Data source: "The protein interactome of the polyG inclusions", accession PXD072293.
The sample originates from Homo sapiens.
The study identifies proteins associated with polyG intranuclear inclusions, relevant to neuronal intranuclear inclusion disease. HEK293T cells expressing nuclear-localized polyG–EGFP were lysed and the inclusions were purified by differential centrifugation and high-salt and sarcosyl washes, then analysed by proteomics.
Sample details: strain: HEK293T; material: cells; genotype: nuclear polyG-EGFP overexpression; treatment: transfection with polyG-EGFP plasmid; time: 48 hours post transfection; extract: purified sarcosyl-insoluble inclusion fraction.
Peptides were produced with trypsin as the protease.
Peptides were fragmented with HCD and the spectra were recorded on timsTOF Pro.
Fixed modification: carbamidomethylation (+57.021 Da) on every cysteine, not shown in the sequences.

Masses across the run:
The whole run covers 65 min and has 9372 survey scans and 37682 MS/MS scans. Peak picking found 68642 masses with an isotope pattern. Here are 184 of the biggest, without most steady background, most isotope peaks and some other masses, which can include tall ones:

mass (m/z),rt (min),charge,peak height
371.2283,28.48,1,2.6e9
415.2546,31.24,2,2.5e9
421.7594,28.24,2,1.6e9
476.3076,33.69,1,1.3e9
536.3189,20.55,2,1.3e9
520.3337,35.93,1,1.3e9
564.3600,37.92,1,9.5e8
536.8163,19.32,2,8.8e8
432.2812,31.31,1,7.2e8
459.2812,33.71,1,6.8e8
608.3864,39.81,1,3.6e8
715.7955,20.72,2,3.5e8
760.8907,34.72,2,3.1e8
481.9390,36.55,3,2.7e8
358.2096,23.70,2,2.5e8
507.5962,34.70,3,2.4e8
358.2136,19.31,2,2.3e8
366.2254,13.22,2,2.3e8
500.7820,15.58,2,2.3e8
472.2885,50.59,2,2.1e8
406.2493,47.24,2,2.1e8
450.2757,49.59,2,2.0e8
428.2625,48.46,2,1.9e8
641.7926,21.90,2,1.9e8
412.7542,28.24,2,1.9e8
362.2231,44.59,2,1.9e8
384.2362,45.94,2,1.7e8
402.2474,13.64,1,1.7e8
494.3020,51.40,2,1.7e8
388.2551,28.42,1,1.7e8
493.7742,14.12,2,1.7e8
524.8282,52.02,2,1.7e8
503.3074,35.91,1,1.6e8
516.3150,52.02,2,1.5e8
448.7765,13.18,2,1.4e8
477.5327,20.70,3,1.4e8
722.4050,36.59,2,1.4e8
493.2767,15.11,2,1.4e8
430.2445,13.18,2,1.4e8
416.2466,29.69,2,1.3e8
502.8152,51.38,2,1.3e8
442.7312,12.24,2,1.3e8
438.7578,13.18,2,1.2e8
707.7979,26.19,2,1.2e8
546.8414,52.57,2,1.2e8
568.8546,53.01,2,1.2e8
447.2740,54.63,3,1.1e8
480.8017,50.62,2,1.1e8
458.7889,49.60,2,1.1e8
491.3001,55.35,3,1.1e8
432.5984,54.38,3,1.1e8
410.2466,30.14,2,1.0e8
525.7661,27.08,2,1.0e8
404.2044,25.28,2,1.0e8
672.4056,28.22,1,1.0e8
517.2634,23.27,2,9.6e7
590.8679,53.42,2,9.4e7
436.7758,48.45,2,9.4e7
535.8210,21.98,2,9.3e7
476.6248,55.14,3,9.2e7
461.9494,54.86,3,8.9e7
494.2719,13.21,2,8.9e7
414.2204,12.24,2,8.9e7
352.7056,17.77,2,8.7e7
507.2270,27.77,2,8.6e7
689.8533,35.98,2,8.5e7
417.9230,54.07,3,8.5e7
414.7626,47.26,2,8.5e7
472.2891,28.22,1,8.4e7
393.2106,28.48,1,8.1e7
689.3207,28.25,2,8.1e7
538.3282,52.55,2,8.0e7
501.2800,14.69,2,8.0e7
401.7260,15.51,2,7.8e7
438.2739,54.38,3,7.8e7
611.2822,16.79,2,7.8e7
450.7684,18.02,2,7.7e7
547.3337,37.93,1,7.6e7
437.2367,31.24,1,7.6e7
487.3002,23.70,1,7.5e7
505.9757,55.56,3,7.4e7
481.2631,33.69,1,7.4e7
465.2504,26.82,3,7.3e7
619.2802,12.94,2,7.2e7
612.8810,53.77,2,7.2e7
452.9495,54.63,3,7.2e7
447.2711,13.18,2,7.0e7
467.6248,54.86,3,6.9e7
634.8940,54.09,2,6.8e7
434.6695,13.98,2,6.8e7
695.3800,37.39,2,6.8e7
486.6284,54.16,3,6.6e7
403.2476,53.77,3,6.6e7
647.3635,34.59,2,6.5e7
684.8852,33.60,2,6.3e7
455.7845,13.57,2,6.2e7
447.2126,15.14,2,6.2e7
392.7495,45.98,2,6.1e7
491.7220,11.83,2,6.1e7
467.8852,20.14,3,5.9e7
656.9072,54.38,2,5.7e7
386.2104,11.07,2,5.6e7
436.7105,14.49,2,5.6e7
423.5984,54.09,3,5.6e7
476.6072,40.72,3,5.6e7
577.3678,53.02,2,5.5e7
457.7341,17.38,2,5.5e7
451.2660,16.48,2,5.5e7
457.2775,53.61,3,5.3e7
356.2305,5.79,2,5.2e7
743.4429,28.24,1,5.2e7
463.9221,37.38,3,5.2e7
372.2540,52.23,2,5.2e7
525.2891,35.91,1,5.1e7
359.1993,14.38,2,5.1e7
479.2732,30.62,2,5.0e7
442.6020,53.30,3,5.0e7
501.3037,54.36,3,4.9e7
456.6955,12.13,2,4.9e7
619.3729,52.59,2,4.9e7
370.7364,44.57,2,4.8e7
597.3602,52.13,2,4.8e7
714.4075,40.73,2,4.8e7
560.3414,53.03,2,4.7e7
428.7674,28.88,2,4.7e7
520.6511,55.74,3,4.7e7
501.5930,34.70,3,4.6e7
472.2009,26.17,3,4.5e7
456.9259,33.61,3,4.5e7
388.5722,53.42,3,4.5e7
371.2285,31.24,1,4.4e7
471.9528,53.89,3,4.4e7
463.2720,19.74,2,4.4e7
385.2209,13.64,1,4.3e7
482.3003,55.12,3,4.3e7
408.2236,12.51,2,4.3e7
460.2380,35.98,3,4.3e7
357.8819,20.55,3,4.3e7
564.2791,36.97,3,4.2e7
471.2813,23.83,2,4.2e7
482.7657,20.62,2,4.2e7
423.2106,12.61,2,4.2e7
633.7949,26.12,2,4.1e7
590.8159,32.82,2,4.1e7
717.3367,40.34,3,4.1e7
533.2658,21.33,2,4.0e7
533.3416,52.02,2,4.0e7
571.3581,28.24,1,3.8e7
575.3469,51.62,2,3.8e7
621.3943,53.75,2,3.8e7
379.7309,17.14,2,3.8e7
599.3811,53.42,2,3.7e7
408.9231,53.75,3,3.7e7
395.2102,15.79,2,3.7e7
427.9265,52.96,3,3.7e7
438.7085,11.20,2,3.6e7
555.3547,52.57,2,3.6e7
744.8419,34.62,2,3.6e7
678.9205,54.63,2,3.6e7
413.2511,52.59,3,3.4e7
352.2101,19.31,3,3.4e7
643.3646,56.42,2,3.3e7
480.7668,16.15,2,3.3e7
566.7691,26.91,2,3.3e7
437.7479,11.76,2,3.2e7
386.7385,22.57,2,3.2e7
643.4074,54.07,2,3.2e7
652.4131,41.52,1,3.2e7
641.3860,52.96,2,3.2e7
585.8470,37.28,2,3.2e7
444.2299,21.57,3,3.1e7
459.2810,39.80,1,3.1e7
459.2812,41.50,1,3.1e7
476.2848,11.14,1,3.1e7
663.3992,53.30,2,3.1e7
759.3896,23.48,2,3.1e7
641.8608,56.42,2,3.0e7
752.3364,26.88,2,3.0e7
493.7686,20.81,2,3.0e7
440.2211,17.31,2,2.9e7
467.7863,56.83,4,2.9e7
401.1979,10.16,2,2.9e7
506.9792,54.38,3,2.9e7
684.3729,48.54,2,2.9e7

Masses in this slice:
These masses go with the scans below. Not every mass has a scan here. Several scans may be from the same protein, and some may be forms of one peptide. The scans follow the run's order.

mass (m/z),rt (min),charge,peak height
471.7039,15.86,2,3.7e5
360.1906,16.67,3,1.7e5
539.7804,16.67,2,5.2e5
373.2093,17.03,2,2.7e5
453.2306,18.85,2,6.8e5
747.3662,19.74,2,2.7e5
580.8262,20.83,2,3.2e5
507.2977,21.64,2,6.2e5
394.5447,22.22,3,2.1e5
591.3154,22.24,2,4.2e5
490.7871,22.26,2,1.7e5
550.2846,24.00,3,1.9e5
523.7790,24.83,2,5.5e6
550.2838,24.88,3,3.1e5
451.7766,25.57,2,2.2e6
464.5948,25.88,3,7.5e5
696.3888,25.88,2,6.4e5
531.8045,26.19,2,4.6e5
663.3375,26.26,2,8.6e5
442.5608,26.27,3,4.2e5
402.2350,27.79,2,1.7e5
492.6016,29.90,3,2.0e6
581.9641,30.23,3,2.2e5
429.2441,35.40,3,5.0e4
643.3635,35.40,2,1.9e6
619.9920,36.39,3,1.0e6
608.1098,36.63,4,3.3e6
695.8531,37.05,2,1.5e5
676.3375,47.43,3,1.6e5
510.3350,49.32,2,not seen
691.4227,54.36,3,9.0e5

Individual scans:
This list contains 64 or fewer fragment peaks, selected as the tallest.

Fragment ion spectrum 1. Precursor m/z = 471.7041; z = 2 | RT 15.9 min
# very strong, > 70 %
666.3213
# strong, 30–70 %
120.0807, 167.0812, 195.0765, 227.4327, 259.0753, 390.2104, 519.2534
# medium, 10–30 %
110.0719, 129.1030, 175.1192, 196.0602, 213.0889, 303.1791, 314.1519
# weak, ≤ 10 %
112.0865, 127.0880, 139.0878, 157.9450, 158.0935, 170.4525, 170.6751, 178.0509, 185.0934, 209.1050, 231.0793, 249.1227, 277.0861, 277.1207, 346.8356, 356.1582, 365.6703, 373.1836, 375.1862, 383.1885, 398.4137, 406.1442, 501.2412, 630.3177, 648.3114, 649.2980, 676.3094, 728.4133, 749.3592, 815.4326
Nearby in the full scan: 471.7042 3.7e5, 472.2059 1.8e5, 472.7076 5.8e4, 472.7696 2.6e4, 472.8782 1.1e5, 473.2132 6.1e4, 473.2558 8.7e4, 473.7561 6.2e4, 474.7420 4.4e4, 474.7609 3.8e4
Assignment: EM[+15.9949]FESQR [confident, 99%]
Source protein: Forkhead box protein C1 (FOXC1, Q12948)
Peak annotations: y(1) +R (175.12), y(2) +Q (303.18), y(3) +S (390.21), y(4) +E (519.25), y(5) +F (666.32), b(2) +EM[+15.9949] (277.09), y(1)-NH3 (158.09), y(3)-NH3 (373.18), y(4)-H2O (501.24), y(5)-H2O (648.31), y(5)-NH3 (649.30), y(6)-CH4SO (749.36), b(2)-CH4SO (213.09), b(2)-H2O (259.08), b(3)-H2O (406.14), int FE-CO (249.12), int FE (277.12), imm. R-NH3 (112.09), imm. F (120.08)

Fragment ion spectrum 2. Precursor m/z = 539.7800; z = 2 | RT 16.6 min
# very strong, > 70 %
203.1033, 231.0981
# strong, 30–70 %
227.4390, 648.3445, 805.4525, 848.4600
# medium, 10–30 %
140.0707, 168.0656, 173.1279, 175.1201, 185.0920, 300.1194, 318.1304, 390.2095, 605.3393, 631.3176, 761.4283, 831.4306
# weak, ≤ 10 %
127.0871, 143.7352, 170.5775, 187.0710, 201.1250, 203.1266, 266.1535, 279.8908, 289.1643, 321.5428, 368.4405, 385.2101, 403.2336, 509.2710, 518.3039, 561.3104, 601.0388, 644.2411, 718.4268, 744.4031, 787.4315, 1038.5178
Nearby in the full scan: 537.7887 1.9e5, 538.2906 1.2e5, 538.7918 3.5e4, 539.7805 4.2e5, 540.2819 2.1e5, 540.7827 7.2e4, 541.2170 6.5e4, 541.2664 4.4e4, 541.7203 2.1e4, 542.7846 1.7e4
Assignment: TESISK[+43.0058]TNR [probable, 90%]
Source protein: MKI67 FHA domain-interacting nucleolar phosphoprotein (NIFK, Q9BYG3)
Peak annotations: y(1) +R (175.12), y(2) +N (289.16), y(3) +T (390.21), y(4) +K[+43.0058] (561.31), y(5) +S (648.34), y(6) +I (761.43), y(7) +S (848.46), b(2) +TE (231.10), b(3) +S (318.13), y(5)-NH3 (631.32), y(6)-NH3 (744.40), y(7)-NH3 (831.43), b(3)-H2O (300.12), a(2) (203.10), int SI-CO (173.13), int SI (201.13)

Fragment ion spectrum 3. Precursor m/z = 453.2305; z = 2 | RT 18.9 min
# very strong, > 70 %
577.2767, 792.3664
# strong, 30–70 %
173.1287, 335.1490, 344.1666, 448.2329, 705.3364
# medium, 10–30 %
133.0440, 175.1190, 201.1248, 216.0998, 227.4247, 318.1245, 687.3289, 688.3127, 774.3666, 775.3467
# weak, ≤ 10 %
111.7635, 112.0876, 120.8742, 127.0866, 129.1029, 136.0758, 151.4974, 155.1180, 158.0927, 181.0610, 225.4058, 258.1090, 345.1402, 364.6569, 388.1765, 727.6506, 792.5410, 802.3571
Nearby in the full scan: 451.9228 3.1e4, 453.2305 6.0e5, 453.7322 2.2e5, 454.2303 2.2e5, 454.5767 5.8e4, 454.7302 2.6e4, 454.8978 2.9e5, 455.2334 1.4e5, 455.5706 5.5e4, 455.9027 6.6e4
Assignment: LSQEICR [confident, 99%]
Source protein: Malonate--CoA ligase ACSF3, mitochondrial (ACSF3, Q4G176)
Peak annotations: y(1) +R (175.12), y(2) +C (335.15), y(3) +I (448.23), y(4) +E (577.28), y(5) +Q (705.34), y(6) +S (792.37), b(2) +LS (201.12), y(1)-NH3 (158.09), y(2)-NH3 (318.12), y(5)-H2O (687.33), y(5)-NH3 (688.31), y(5)-H2O++ (344.17), y(6)-H2O (774.37), y(6)-NH3 (775.35), y(6)-NH3++ (388.18), a(2) (173.13), int SQ (216.10), int QE (258.11), int SQE (345.14), imm. R-NH3 (112.09), imm. C(cam) (133.04)

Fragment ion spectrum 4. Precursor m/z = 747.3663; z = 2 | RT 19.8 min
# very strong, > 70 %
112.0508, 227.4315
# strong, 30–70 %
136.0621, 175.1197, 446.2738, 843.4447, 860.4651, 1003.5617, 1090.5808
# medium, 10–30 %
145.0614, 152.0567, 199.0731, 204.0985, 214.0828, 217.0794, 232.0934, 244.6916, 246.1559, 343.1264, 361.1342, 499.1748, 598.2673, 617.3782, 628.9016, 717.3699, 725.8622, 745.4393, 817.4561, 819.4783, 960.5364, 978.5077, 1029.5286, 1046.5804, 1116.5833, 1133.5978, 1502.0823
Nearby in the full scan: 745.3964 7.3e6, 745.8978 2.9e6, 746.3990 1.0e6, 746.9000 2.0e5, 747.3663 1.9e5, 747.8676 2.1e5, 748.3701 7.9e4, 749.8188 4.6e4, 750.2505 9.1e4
Assignment: SGSESSVDQK[+43.0058]TVAR [probable, 90%]
Source protein: Serine/arginine repetitive matrix protein 2 (SRRM2, Q9UQ35)
Peak annotations: y(1) +R (175.12), y(2) +A (246.16), y(4) +TV (446.27), y(5) +K[+43.0058] (617.38), y(6) +Q (745.44), y(7) +D (860.47), y(10) +SSV (1133.60), b(2) +SG (145.06), b(3) +S (232.09), b(4) +E (361.13), y(7)-NH3 (843.44), y(9)-NH3 (1029.53), y(10)-NH3 (1116.58), b(3)-H2O (214.08), b(4)-H2O (343.13), a(3) (204.10)

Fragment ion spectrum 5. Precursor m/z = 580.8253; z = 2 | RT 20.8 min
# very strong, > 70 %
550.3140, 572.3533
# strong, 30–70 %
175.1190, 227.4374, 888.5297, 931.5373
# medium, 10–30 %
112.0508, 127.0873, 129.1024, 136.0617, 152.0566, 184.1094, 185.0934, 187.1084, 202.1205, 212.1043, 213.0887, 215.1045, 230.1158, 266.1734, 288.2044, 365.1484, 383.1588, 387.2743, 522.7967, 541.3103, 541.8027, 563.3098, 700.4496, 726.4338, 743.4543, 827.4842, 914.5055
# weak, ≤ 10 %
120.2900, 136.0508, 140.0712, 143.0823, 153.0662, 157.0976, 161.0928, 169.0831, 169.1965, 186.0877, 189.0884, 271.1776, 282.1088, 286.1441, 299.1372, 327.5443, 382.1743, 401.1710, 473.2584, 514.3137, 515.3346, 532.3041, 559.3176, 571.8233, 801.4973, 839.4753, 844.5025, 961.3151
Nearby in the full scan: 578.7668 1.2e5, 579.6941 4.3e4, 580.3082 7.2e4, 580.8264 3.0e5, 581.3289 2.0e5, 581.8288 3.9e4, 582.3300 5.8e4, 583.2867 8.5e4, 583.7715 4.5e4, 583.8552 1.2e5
Assignment: QTSTK[+43.0058]GQVLR [probable, 90%]
Source protein: MKI67 FHA domain-interacting nucleolar phosphoprotein (NIFK, Q9BYG3)
Peak annotations: y(1) +R (175.12), y(2) +L (288.20), y(3) +V (387.27), y(4) +Q (515.33), y(5) +G (572.35), y(6) +K[+43.0058] (743.45), y(7) +T (844.50), y(8) +S (931.54), b(2) +QT (230.12), y(2)-NH3 (271.18), y(6)-NH3 (726.43), y(7)-NH3 (827.48), y(8)-NH3 (914.51), b(2)-H2O (212.10), b(2)-NH3 (213.09), b(3)-H2O (299.14), b(4)-NH3 (401.17), b(5)-H2O++ (286.14), a(2) (202.12), precursor-H2O++ (571.82)

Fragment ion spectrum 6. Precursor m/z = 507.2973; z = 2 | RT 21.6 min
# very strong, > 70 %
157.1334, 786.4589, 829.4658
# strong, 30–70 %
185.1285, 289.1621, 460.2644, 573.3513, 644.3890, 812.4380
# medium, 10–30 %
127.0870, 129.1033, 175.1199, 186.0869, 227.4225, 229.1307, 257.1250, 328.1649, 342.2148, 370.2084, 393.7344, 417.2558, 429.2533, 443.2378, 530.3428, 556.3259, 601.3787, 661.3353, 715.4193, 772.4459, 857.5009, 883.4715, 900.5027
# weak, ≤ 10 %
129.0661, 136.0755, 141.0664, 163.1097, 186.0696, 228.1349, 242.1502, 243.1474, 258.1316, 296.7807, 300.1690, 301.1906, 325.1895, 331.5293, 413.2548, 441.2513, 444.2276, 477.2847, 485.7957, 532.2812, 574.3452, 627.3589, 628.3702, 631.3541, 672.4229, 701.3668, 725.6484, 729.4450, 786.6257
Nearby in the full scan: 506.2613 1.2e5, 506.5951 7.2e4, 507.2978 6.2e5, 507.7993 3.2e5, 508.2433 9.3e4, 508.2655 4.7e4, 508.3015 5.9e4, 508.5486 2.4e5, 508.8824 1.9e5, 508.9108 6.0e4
Assignment: LAGGAAIK[+43.0058]GGR [probable, 90%]
Source protein: Heterogeneous nuclear ribonucleoprotein D-like (HNRNPDL, O14979)
Peak annotations: y(1) +R (175.12), y(3) +GG (289.16), y(4) +K[+43.0058] (460.26), y(5) +I (573.35), y(6) +A (644.39), y(7) +A (715.42), y(8) +G (772.45), y(9) +G (829.47), y(10) +A (900.50), b(2) +LA (185.13), b(3) +G (242.15), b(5) +GA (370.21), b(6) +A (441.25), y(4)-NH3 (443.24), y(5)-NH3 (556.33), y(6)-NH3 (627.36), y(9)-NH3 (812.44), y(10)-NH3 (883.47), a(2) (157.13), a(5) (342.21), a(6) (413.25), int AG (129.07), int AGG (186.09), int K[+43.0058]G (229.13), int AGGA (257.13)

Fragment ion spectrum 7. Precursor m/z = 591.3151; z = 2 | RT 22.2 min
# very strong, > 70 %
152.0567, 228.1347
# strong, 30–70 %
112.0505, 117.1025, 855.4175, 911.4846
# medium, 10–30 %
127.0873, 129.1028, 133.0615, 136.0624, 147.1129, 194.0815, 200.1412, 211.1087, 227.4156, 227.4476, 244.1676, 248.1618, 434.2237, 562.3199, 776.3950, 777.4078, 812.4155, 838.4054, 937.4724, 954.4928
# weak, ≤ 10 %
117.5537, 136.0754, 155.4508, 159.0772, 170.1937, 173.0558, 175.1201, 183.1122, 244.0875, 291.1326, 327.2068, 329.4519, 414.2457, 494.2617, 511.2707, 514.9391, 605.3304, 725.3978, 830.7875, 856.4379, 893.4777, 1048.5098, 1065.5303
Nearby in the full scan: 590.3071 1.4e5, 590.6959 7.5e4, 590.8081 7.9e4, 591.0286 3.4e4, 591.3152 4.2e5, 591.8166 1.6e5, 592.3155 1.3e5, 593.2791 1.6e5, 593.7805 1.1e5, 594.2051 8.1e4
Assignment: VQVSYK[+43.0058]GETK [probable, 85%] or other [unlikely, 15%]
Source protein: Heat shock 70 kDa protein 1A (HSPA1A, P0DMV8)
Peak annotations: y(1) +K (147.11), y(2) +T (248.16), y(4) +GE (434.22), y(5) +K[+43.0058] (605.33), y(7) +SY (855.42), y(8) +V (954.49), b(2) +VQ (228.13), b(3) +V (327.21), y(1)-H2O (129.10), y(7)-NH3 (838.41), y(8)-NH3 (937.47), y(9)-NH3 (1065.53), b(2)-NH3 (211.11), a(2) (200.14), imm. Y (136.08)

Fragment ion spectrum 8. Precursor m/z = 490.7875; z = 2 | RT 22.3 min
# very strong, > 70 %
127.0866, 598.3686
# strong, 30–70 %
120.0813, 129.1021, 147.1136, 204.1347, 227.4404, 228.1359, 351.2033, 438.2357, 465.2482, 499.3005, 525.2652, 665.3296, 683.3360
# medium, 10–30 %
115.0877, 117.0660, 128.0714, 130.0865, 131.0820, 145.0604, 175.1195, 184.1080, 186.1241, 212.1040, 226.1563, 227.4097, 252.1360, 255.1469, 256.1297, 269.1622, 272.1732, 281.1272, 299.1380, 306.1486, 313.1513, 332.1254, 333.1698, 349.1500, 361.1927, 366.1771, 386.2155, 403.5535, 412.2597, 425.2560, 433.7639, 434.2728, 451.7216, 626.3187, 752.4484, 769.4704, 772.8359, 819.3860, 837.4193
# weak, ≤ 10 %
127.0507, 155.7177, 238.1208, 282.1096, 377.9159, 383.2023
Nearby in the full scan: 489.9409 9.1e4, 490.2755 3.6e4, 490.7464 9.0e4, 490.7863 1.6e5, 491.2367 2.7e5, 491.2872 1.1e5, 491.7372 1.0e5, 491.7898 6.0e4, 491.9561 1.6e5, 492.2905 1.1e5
Assignment: NPK[+43.0058]VLNPR [probable, 90%]
Source protein: RNA-binding protein NOB1 (NOB1, Q9ULX3)
Peak annotations: y(1) +R (175.12), y(2) +P (272.17), y(3) +N (386.22), y(4) +L (499.30), y(5) +V (598.37), y(6) +K[+43.0058] (769.47), y(7)++ +P (433.76), b(2) +NP (212.10), b(3) +K[+43.0058] (383.20), y(2)-NH3 (255.15), y(6)-NH3 (752.45), y(7)-NH3++ (425.26), b(3)-NH3 (366.18), b(4)-NH3 (465.25), a(2) (184.11)

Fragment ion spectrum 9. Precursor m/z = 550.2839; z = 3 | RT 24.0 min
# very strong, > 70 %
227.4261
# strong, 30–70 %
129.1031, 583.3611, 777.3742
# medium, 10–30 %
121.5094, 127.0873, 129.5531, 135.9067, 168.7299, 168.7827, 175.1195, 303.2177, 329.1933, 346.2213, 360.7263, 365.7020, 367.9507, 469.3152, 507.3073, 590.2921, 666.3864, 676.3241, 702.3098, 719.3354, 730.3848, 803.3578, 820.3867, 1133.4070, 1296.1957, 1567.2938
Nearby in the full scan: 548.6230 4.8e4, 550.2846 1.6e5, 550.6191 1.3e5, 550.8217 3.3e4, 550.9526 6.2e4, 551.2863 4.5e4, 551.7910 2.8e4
Assignment: KGVAINM[+15.9949]VTEEDK[+43.0058]R [probable, 90%]
Source protein: Eukaryotic initiation factor 4A-I (EIF4A1, P60842)
Peak annotations: y(1) +R (175.12), y(2) +K[+43.0058] (346.22), y(4) +ED (590.29), y(5) +E (719.34), y(6) +T (820.39), b(5) (469.32), b(6) +N (583.36), b(7)++ +M[+15.9949] (365.70), y(2)-NH3 (329.19), y(5)-NH3 (702.31), y(6)-NH3 (803.36)

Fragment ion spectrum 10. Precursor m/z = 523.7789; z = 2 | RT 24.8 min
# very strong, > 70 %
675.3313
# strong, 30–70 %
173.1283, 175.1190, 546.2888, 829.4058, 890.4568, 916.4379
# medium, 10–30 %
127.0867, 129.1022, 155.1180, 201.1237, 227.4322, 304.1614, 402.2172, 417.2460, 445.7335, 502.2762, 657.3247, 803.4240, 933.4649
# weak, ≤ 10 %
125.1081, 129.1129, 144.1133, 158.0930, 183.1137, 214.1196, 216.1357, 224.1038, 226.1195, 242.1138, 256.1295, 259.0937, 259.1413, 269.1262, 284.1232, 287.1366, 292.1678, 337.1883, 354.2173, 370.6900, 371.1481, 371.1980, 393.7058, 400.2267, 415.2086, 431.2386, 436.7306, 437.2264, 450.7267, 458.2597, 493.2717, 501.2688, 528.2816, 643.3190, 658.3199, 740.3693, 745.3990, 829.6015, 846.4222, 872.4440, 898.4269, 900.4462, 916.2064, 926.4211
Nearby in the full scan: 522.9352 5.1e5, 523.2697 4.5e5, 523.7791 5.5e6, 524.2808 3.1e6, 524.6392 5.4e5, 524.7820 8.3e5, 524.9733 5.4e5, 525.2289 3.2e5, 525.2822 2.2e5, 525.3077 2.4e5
Assignment: no reliable match

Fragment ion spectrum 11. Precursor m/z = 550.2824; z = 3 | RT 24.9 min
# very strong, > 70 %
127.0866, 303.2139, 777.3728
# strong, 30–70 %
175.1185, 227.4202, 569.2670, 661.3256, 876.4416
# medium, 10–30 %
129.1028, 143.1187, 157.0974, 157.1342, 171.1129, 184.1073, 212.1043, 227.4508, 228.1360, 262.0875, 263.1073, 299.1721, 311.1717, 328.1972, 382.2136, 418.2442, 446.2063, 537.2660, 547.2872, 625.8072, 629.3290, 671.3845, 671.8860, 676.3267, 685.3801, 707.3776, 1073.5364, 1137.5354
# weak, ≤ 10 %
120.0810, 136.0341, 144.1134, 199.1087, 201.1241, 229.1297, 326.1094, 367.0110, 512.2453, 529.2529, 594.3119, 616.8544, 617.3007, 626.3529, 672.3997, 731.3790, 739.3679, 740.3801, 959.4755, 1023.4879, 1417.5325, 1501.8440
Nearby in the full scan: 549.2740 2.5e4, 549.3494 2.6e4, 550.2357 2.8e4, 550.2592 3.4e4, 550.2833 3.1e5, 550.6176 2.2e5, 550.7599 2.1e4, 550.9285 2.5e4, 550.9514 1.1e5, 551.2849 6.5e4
Assignment: K[+43.0058]GVAINM[+15.9949]VTEEDKR [likely, 80%] or [+43.0058]-KGVAINM[+15.9949]VTEEDKR [unlikely, 10%]
These differ only in where the modification sits.
Source protein: Eukaryotic initiation factor 4A-I (EIF4A1, P60842)
Peak annotations (best match): y(1) +R (175.12), y(2) +K (303.21), y(3) +D (418.24), y(4) +E (547.29), y(5) +E (676.33), y(6) +T (777.37), y(7) +V (876.44), y(8) +M[+15.9949] (1023.49), y(8)++ (512.25), y(9) +N (1137.54), y(9)++ (569.27), y(10)++ +I (625.81), y(11)++ +A (661.33), y(13)++ +GV (739.37), b(2) +K[+43.0058]G (229.13), b(3) +V (328.20), b(6) +AIN (626.35), y(8)-CH4SO (959.48), y(9)-CH4SO++ (537.27), y(10)-NH3++ (617.30), y(11)-CH4SO++ (629.33), b(2)-NH3 (212.10), b(3)-NH3 (311.17), b(4)-NH3 (382.21), a(1) (144.11), int GV-CO (129.10), int VA-CO (143.12), int GV (157.10), int VA (171.11), int VT (201.12), int IN (228.14), int NM[+15.9949] (262.09), int AIN (299.17), int AINM[+15.9949] (446.21)

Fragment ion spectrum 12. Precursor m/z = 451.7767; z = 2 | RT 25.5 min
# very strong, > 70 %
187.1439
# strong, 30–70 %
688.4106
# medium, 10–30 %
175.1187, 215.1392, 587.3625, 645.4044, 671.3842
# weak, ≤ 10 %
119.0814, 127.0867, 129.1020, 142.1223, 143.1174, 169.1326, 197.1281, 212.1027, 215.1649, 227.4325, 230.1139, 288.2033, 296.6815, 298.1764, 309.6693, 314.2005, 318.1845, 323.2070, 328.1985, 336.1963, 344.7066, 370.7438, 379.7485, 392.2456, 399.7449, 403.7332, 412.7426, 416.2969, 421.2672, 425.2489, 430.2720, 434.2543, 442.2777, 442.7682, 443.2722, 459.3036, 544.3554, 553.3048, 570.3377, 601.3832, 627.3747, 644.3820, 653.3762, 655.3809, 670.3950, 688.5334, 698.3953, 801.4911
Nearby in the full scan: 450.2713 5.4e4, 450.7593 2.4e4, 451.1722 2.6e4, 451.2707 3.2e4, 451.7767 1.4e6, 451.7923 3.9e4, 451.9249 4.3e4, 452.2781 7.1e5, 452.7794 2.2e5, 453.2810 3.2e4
Assignment: TLTQK[+43.0058]LR [probable, 90%]
Source protein: MKI67 FHA domain-interacting nucleolar phosphoprotein (NIFK, Q9BYG3)
Peak annotations: y(1) +R (175.12), y(2) +L (288.20), y(3) +K[+43.0058] (459.30), y(4) +Q (587.36), y(5) +T (688.41), y(5)++ (344.71), y(6) +L (801.49), b(2) +TL (215.14), y(3)-NH3 (442.28), y(4)-NH3 (570.34), y(5)-H2O (670.40), y(5)-NH3 (671.38), y(5)-NH3++ (336.20), y(6)-H2O++ (392.25), b(2)-H2O (197.13), b(3)-H2O (298.18), a(2) (187.14), precursor-H2O++ (442.77), int TQ-H2O (212.10), int TQ (230.11)

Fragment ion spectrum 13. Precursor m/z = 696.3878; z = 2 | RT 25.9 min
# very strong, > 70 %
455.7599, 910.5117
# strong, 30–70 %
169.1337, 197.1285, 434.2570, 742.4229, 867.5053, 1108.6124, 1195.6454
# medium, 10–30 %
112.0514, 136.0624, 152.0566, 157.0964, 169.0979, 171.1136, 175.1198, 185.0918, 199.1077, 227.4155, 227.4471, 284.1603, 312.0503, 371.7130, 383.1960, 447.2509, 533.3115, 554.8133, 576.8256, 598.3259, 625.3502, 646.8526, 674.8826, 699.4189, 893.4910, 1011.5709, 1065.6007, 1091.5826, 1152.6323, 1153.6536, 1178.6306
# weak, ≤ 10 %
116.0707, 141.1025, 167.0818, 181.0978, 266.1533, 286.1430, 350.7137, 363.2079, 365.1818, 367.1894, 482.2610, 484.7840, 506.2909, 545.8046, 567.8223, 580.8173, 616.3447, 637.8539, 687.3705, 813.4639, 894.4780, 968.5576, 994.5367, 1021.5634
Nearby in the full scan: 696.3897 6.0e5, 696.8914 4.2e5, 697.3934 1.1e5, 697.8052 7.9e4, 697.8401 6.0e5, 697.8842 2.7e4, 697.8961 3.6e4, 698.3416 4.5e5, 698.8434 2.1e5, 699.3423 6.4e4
Assignment: VPSPTPAPK[+43.0058]EAVR [probable, 85%] or other [unlikely, 15%]
Source protein: Serine/arginine repetitive matrix protein 2 (SRRM2, Q9UQ35)
Peak annotations: y(1) +R (175.12), y(6) (742.42), y(6)++ (371.71), y(7) +A (813.46), y(8) +P (910.51), y(8)++ (455.76), y(9) +T (1011.57), y(10) +P (1108.61), y(10)++ (554.81), y(11) +S (1195.65), y(11)++ (598.33), y(12)++ +P (646.85), b(2) +VP (197.13), b(3) +S (284.16), b(5) +PT (482.26), y(8)-NH3 (893.49), y(8)-NH3++ (447.25), y(9)-NH3 (994.54), y(10)-NH3 (1091.58), y(10)-H2O++ (545.80), y(11)-NH3 (1178.63), y(12)-H2O++ (637.85), b(3)-H2O (266.15), b(4)-H2O (363.21), a(2) (169.13), int PA-CO (141.10), int PS-CO (157.10), int PS-H2O (167.08), int PA (169.10), int AV (171.11), int PT-H2O (181.10), int PS (185.09), int PT (199.11), int PSPT (383.20)

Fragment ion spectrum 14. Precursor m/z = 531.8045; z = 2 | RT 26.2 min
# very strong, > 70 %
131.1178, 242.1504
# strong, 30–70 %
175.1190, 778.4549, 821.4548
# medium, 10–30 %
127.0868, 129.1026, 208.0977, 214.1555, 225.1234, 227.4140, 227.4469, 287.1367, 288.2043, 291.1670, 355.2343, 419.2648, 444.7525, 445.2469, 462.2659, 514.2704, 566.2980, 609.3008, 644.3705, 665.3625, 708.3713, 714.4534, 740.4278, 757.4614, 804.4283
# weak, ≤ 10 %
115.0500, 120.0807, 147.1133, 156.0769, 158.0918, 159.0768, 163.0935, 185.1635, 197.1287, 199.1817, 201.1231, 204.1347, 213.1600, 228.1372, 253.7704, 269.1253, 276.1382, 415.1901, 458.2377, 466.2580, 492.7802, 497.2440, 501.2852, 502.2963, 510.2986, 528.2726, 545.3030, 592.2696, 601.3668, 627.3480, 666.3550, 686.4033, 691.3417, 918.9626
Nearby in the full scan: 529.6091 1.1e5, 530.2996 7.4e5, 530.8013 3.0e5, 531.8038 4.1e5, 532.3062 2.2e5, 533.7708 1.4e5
Assignment: LQLVM[+15.9949]K[+43.0058]SGK [probable, 90%]
Source protein: Large ribosomal subunit protein eL30 (RPL30, P62888)
Peak annotations: y(1) +K (147.11), y(2) +G (204.13), y(3) +S (291.17), y(4) +K[+43.0058] (462.27), y(5) +M[+15.9949] (609.30), y(6) +V (708.37), y(7) +L (821.45), b(2) +LQ (242.15), b(3) +L (355.23), y(1)-H2O (129.10), y(5)-CH4SO (545.30), y(6)-CH4SO (644.37), y(6)-NH3 (691.34), y(7)-CH4SO (757.46), y(7)-NH3 (804.43), y(8)-H2O++ (466.26), b(2)-NH3 (225.12), a(2) (214.16)

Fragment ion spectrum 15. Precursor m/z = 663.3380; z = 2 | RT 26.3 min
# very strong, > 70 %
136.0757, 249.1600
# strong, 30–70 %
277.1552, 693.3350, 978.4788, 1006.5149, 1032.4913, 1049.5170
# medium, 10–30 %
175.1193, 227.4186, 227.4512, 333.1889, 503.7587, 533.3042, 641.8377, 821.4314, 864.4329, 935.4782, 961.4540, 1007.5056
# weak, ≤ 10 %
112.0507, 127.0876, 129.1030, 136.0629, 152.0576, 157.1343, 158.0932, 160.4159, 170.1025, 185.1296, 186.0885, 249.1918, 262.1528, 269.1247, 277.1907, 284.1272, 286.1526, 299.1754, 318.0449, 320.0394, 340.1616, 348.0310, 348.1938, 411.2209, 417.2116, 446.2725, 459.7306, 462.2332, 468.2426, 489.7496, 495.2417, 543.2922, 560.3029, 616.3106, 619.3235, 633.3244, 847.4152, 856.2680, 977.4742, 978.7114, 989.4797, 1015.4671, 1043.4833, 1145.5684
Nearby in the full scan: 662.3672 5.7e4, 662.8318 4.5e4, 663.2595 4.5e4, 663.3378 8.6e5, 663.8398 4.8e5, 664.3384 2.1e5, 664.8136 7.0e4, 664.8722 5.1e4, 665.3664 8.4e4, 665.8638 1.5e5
Assignment: YLANK[+43.0058]CSIASR [probable, 90%]
Source protein: Nucleolar protein 56 (NOP56, O00567)
Peak annotations: y(1) +R (175.12), y(2) +S (262.15), y(3) +A (333.19), y(4) +I (446.27), y(5) +S (533.30), y(6) +C (693.34), y(7) +K[+43.0058] (864.43), y(8) +N (978.48), y(9) +A (1049.52), b(2) +YL (277.16), b(3) +A (348.19), b(4) +N (462.23), y(1)-NH3 (158.09), y(7)-NH3 (847.42), y(8)-NH3 (961.45), y(9)-NH3 (1032.49), y(10)-NH3 (1145.57), b(5)-NH3 (616.31), a(2) (249.16), int LA-CO (157.13), int LA (185.13), int AN (186.09), int NK[+43.0058] (286.15), imm. Y (136.08)

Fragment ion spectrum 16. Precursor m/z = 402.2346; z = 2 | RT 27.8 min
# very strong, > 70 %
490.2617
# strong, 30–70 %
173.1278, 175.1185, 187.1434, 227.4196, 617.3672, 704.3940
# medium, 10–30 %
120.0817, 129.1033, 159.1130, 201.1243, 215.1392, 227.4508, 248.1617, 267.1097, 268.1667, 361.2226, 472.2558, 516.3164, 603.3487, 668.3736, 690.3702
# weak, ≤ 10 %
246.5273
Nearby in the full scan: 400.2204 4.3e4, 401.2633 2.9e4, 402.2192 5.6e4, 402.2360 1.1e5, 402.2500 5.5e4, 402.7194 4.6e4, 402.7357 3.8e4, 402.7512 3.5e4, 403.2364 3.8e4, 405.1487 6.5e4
Assignment: none found

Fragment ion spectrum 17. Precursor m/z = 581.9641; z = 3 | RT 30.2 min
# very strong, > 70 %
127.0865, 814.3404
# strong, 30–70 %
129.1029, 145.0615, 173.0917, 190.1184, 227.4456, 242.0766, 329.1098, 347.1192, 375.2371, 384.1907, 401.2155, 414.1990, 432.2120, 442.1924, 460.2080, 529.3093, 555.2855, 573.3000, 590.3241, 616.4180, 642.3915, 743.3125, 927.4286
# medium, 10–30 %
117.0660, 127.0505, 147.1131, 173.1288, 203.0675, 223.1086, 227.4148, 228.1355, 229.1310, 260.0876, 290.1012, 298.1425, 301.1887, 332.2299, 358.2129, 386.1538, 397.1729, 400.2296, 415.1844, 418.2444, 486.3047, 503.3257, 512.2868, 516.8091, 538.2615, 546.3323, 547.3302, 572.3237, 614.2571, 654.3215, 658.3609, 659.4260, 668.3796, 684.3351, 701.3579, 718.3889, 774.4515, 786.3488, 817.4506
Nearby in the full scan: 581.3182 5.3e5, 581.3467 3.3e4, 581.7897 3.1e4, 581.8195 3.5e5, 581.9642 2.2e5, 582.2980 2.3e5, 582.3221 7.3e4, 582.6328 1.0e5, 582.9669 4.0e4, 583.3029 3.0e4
Assignment: CPQVEEAIVQSGQK[+43.0058]K [probable, 85%] or other [unlikely, 15%]
Source protein: Guanine nucleotide-binding protein-like 3 (GNL3, Q9BVP2)
Peak annotations: y(1) +K (147.11), y(5) (590.32), y(6) +Q (718.39), y(7) +V (817.45), b(3) +CPQ (386.15), b(5) +VE (614.26), b(6) +E (743.31), b(7) +A (814.34), b(8) +I (927.43), y(1)-H2O (129.10), y(2)-NH3 (301.19), y(5)-H2O (572.32), y(5)-NH3 (573.30), y(6)-NH3 (701.36), y(7)-H2O++ (400.23), a(7) (786.35)

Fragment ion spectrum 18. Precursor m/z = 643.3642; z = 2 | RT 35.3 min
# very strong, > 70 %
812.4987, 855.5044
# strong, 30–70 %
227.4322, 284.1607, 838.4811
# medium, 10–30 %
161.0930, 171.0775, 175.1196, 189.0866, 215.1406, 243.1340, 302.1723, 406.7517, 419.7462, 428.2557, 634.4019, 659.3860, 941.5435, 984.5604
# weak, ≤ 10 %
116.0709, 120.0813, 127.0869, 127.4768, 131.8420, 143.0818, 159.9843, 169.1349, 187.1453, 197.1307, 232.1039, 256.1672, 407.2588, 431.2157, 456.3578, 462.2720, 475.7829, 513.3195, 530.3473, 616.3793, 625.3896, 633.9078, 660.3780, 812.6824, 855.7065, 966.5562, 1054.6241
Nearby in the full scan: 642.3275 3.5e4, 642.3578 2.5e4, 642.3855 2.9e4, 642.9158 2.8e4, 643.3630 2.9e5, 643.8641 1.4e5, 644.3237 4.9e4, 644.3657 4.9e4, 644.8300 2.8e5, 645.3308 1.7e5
Assignment: STLEPVEK[+43.0058]ALR [probable, 90%]
Source protein: Heat shock 70 kDa protein 1A (HSPA1A, P0DMV8) (or a close relative)
Peak annotations: y(1) +R (175.12), y(4) +K[+43.0058]AL (530.35), y(5) +E (659.39), y(7) +PV (855.50), y(7)++ (428.26), y(8) +E (984.56), b(2) +ST (189.09), b(3) +L (302.17), b(4) +E (431.22), y(4)-NH3 (513.32), y(7)-NH3 (838.48), y(7)-NH3++ (419.75), b(2)-H2O (171.08), b(3)-H2O (284.16), a(2) (161.09), int PV-CO (169.13), int TL-CO (187.15), int PV (197.13), int TL (215.14), int LE (243.13)

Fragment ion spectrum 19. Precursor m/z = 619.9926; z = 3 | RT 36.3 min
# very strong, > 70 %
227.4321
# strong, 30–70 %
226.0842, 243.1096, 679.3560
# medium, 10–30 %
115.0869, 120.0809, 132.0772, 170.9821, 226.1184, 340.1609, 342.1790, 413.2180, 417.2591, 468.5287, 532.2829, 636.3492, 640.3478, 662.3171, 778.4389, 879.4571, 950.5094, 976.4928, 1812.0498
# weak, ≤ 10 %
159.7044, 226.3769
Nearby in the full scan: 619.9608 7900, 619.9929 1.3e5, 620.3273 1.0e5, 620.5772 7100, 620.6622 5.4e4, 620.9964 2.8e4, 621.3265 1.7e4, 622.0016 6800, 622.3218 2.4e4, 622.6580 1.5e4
Assignment: NQVALNPQNTVFDAK[+43.0058]R [probable, 90%]
Source protein: Heat shock 70 kDa protein 1A (HSPA1A, P0DMV8)
Peak annotations: y(3) +AK[+43.0058]R (417.26), y(4) +D (532.28), y(5) +F (679.36), y(6) +V (778.44), y(7) +T (879.46), b(2) +NQ (243.11), b(3) +V (342.18), b(4) +A (413.22), b(6) +LN (640.35), y(5)-NH3 (662.32), y(8)-NH3 (976.49), b(2)-NH3 (226.08), int PQ (226.12), int NPQ (340.16), imm. F (120.08)

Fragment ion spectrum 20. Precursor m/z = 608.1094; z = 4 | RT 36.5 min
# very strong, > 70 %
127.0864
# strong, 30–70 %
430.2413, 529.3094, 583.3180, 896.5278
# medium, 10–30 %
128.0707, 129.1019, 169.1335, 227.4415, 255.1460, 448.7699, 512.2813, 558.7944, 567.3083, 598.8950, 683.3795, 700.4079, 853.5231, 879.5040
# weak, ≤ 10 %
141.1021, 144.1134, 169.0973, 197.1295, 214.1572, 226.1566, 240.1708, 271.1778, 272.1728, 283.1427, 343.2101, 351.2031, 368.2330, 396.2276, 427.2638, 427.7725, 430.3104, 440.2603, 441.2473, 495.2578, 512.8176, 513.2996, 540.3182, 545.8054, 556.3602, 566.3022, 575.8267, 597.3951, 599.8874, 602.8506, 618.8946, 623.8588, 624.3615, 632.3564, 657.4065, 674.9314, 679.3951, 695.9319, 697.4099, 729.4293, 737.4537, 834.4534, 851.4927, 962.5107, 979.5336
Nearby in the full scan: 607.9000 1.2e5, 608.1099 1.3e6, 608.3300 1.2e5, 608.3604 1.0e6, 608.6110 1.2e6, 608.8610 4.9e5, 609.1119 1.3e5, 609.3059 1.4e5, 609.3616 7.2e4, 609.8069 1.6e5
Assignment: KPLTVLNKGLENPLPERPREK picked at isotope +1 [possible, 50%] or other [possible, 50%]
Source protein: Serine/threonine-protein kinase PLK1 (PLK1, P53350), if the peptide is right
Peak annotations: y(4) (529.31), y(5)++ +R (343.21), y(13)+++ (512.28), b(2) +KP (226.16), y(1)-H2O (129.10)

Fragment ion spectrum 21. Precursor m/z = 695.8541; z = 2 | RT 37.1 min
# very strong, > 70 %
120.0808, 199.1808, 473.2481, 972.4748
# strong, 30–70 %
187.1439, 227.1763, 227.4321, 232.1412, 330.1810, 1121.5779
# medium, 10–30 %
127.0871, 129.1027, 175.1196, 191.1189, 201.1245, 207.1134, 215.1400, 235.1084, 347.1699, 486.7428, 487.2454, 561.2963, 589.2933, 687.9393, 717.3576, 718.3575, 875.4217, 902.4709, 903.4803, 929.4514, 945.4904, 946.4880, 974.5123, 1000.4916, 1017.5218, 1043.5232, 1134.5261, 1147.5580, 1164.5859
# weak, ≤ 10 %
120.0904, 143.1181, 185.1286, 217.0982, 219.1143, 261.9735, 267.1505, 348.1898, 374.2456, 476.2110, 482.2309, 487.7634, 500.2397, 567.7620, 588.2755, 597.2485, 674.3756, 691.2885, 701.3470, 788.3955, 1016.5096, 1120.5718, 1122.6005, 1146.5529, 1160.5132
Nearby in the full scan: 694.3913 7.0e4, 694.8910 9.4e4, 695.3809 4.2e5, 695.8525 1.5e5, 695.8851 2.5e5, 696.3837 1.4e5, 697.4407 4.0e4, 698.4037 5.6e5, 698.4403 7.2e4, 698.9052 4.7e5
Assignment: FSIAPSSLDPSNR [confident, 99%]
Source protein: Serine/threonine-protein kinase PLK1 (PLK1, P53350)
Peak annotations: y(1) +R (175.12), y(4) +PSN (473.25), y(5) +D (588.28), y(6) +L (701.35), y(7) +S (788.40), y(8) +S (875.42), y(9) +P (972.47), y(9)++ (486.74), y(10) +A (1043.52), b(2) +FS (235.11), b(3) +I (348.19), b(2)-H2O (217.10), b(3)-H2O (330.18), a(2) (207.11), int PSSLD (500.24), imm. F (120.08)

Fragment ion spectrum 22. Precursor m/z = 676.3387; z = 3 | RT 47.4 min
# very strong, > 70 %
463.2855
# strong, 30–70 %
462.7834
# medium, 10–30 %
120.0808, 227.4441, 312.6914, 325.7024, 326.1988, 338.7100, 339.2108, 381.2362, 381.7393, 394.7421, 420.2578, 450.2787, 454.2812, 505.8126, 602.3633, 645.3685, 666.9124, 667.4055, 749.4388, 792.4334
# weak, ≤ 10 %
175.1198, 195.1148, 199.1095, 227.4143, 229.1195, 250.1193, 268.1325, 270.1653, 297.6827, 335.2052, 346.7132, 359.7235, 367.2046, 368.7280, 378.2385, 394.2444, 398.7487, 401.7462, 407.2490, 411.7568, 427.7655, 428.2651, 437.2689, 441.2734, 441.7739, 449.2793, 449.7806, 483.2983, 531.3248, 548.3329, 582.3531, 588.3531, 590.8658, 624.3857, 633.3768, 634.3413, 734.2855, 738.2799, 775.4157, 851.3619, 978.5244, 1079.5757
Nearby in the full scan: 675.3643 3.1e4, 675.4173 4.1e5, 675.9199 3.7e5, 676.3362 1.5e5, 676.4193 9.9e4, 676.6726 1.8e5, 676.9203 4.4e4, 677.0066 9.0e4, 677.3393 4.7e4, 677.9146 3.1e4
Assignment: IDCFSEVPTSVFGEK[+43.0058]LR [possible, 40%] or other [possible, 60%]
Source protein: Nucleolar protein 56 (NOP56, O00567), if the peptide is right
Peak annotations: y(1) +R (175.12), y(4) +EK[+43.0058]L (588.35), y(5) +G (645.37), y(6) +F (792.43), y(8) +SV (978.52), y(9) +T (1079.58), b(2) +ID (229.12), b(7) (851.36), y(6)-NH3 (775.42), b(6)-H2O (734.29), imm. F (120.08)

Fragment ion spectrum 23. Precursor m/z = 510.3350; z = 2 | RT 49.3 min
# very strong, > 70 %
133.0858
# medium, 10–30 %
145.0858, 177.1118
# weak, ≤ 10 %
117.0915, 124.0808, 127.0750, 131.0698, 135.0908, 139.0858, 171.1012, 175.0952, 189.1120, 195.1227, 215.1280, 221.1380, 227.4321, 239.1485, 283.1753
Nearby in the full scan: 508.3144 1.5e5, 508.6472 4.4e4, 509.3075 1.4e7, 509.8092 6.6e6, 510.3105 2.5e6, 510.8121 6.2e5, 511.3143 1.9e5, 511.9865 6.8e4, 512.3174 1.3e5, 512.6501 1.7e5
Assignment: unassigned

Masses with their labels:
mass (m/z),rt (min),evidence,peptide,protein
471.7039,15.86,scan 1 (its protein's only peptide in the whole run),EM[+15.9949]FESQR,FOXC1 (rests on one peptide)
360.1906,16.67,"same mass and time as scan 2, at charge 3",TESISK[+43.0058]TNR,NIFK
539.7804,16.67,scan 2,TESISK[+43.0058]TNR,NIFK
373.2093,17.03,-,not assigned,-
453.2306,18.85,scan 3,LSQEICR,ACSF3
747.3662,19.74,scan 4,SGSESSVDQK[+43.0058]TVAR,SRRM2
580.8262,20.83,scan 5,QTSTK[+43.0058]GQVLR,NIFK
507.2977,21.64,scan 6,LAGGAAIK[+43.0058]GGR,HNRNPDL
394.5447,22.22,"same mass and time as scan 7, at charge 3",VQVSYK[+43.0058]GETK,HSPA1A
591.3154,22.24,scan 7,VQVSYK[+43.0058]GETK,HSPA1A
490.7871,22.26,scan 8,NPK[+43.0058]VLNPR,NOB1
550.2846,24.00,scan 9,KGVAINM[+15.9949]VTEEDK[+43.0058]R,EIF4A1
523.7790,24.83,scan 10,not assigned,-
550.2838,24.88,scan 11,K[+43.0058]GVAINM[+15.9949]VTEEDKR (site uncertain),EIF4A1
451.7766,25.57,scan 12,TLTQK[+43.0058]LR,NIFK
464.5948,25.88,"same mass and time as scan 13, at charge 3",VPSPTPAPK[+43.0058]EAVR,SRRM2
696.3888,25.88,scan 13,VPSPTPAPK[+43.0058]EAVR,SRRM2
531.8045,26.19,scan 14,LQLVM[+15.9949]K[+43.0058]SGK,RPL30
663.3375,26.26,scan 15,YLANK[+43.0058]CSIASR,NOP56
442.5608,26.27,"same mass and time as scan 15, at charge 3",YLANK[+43.0058]CSIASR,NOP56
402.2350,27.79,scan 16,not assigned,-
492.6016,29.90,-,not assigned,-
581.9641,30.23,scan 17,CPQVEEAIVQSGQK[+43.0058]K,GNL3
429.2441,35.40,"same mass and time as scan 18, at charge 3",STLEPVEK[+43.0058]ALR,HSPA1A (or a close relative)
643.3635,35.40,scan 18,STLEPVEK[+43.0058]ALR,HSPA1A (or a close relative)
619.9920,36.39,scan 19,NQVALNPQNTVFDAK[+43.0058]R,HSPA1A
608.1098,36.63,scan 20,KPLTVLNKGLENPLPERPREK picked at isotope +1 (uncertain),"PLK1, if the peptide is right"
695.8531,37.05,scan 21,FSIAPSSLDPSNR,PLK1
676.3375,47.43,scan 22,IDCFSEVPTSVFGEK[+43.0058]LR (only a guess),"NOP56, if the peptide is right"
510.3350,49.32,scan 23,not assigned,-
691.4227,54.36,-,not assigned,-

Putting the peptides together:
- Scans 2, 5 and 12: 3 peptides of MKI67 FHA domain-interacting nucleolar phosphoprotein (NIFK, Q9BYG3). These scans cover residues 154-160 and 193-211 of its 293 residues.
- Scans 4 and 13: 2 peptides of Serine/arginine repetitive matrix protein 2 (SRRM2, Q9UQ35). These scans cover residues 1517-1530 and 2579-2591 of its 2752 residues.
- Scans 7, 18 and 19: 3 peptides of Heat shock 70 kDa protein 1A (HSPA1A, P0DMV8). These scans cover residues 57-72, 103-112 and 312-322 of its 641 residues. 1 of the peptides could also come from a close relative.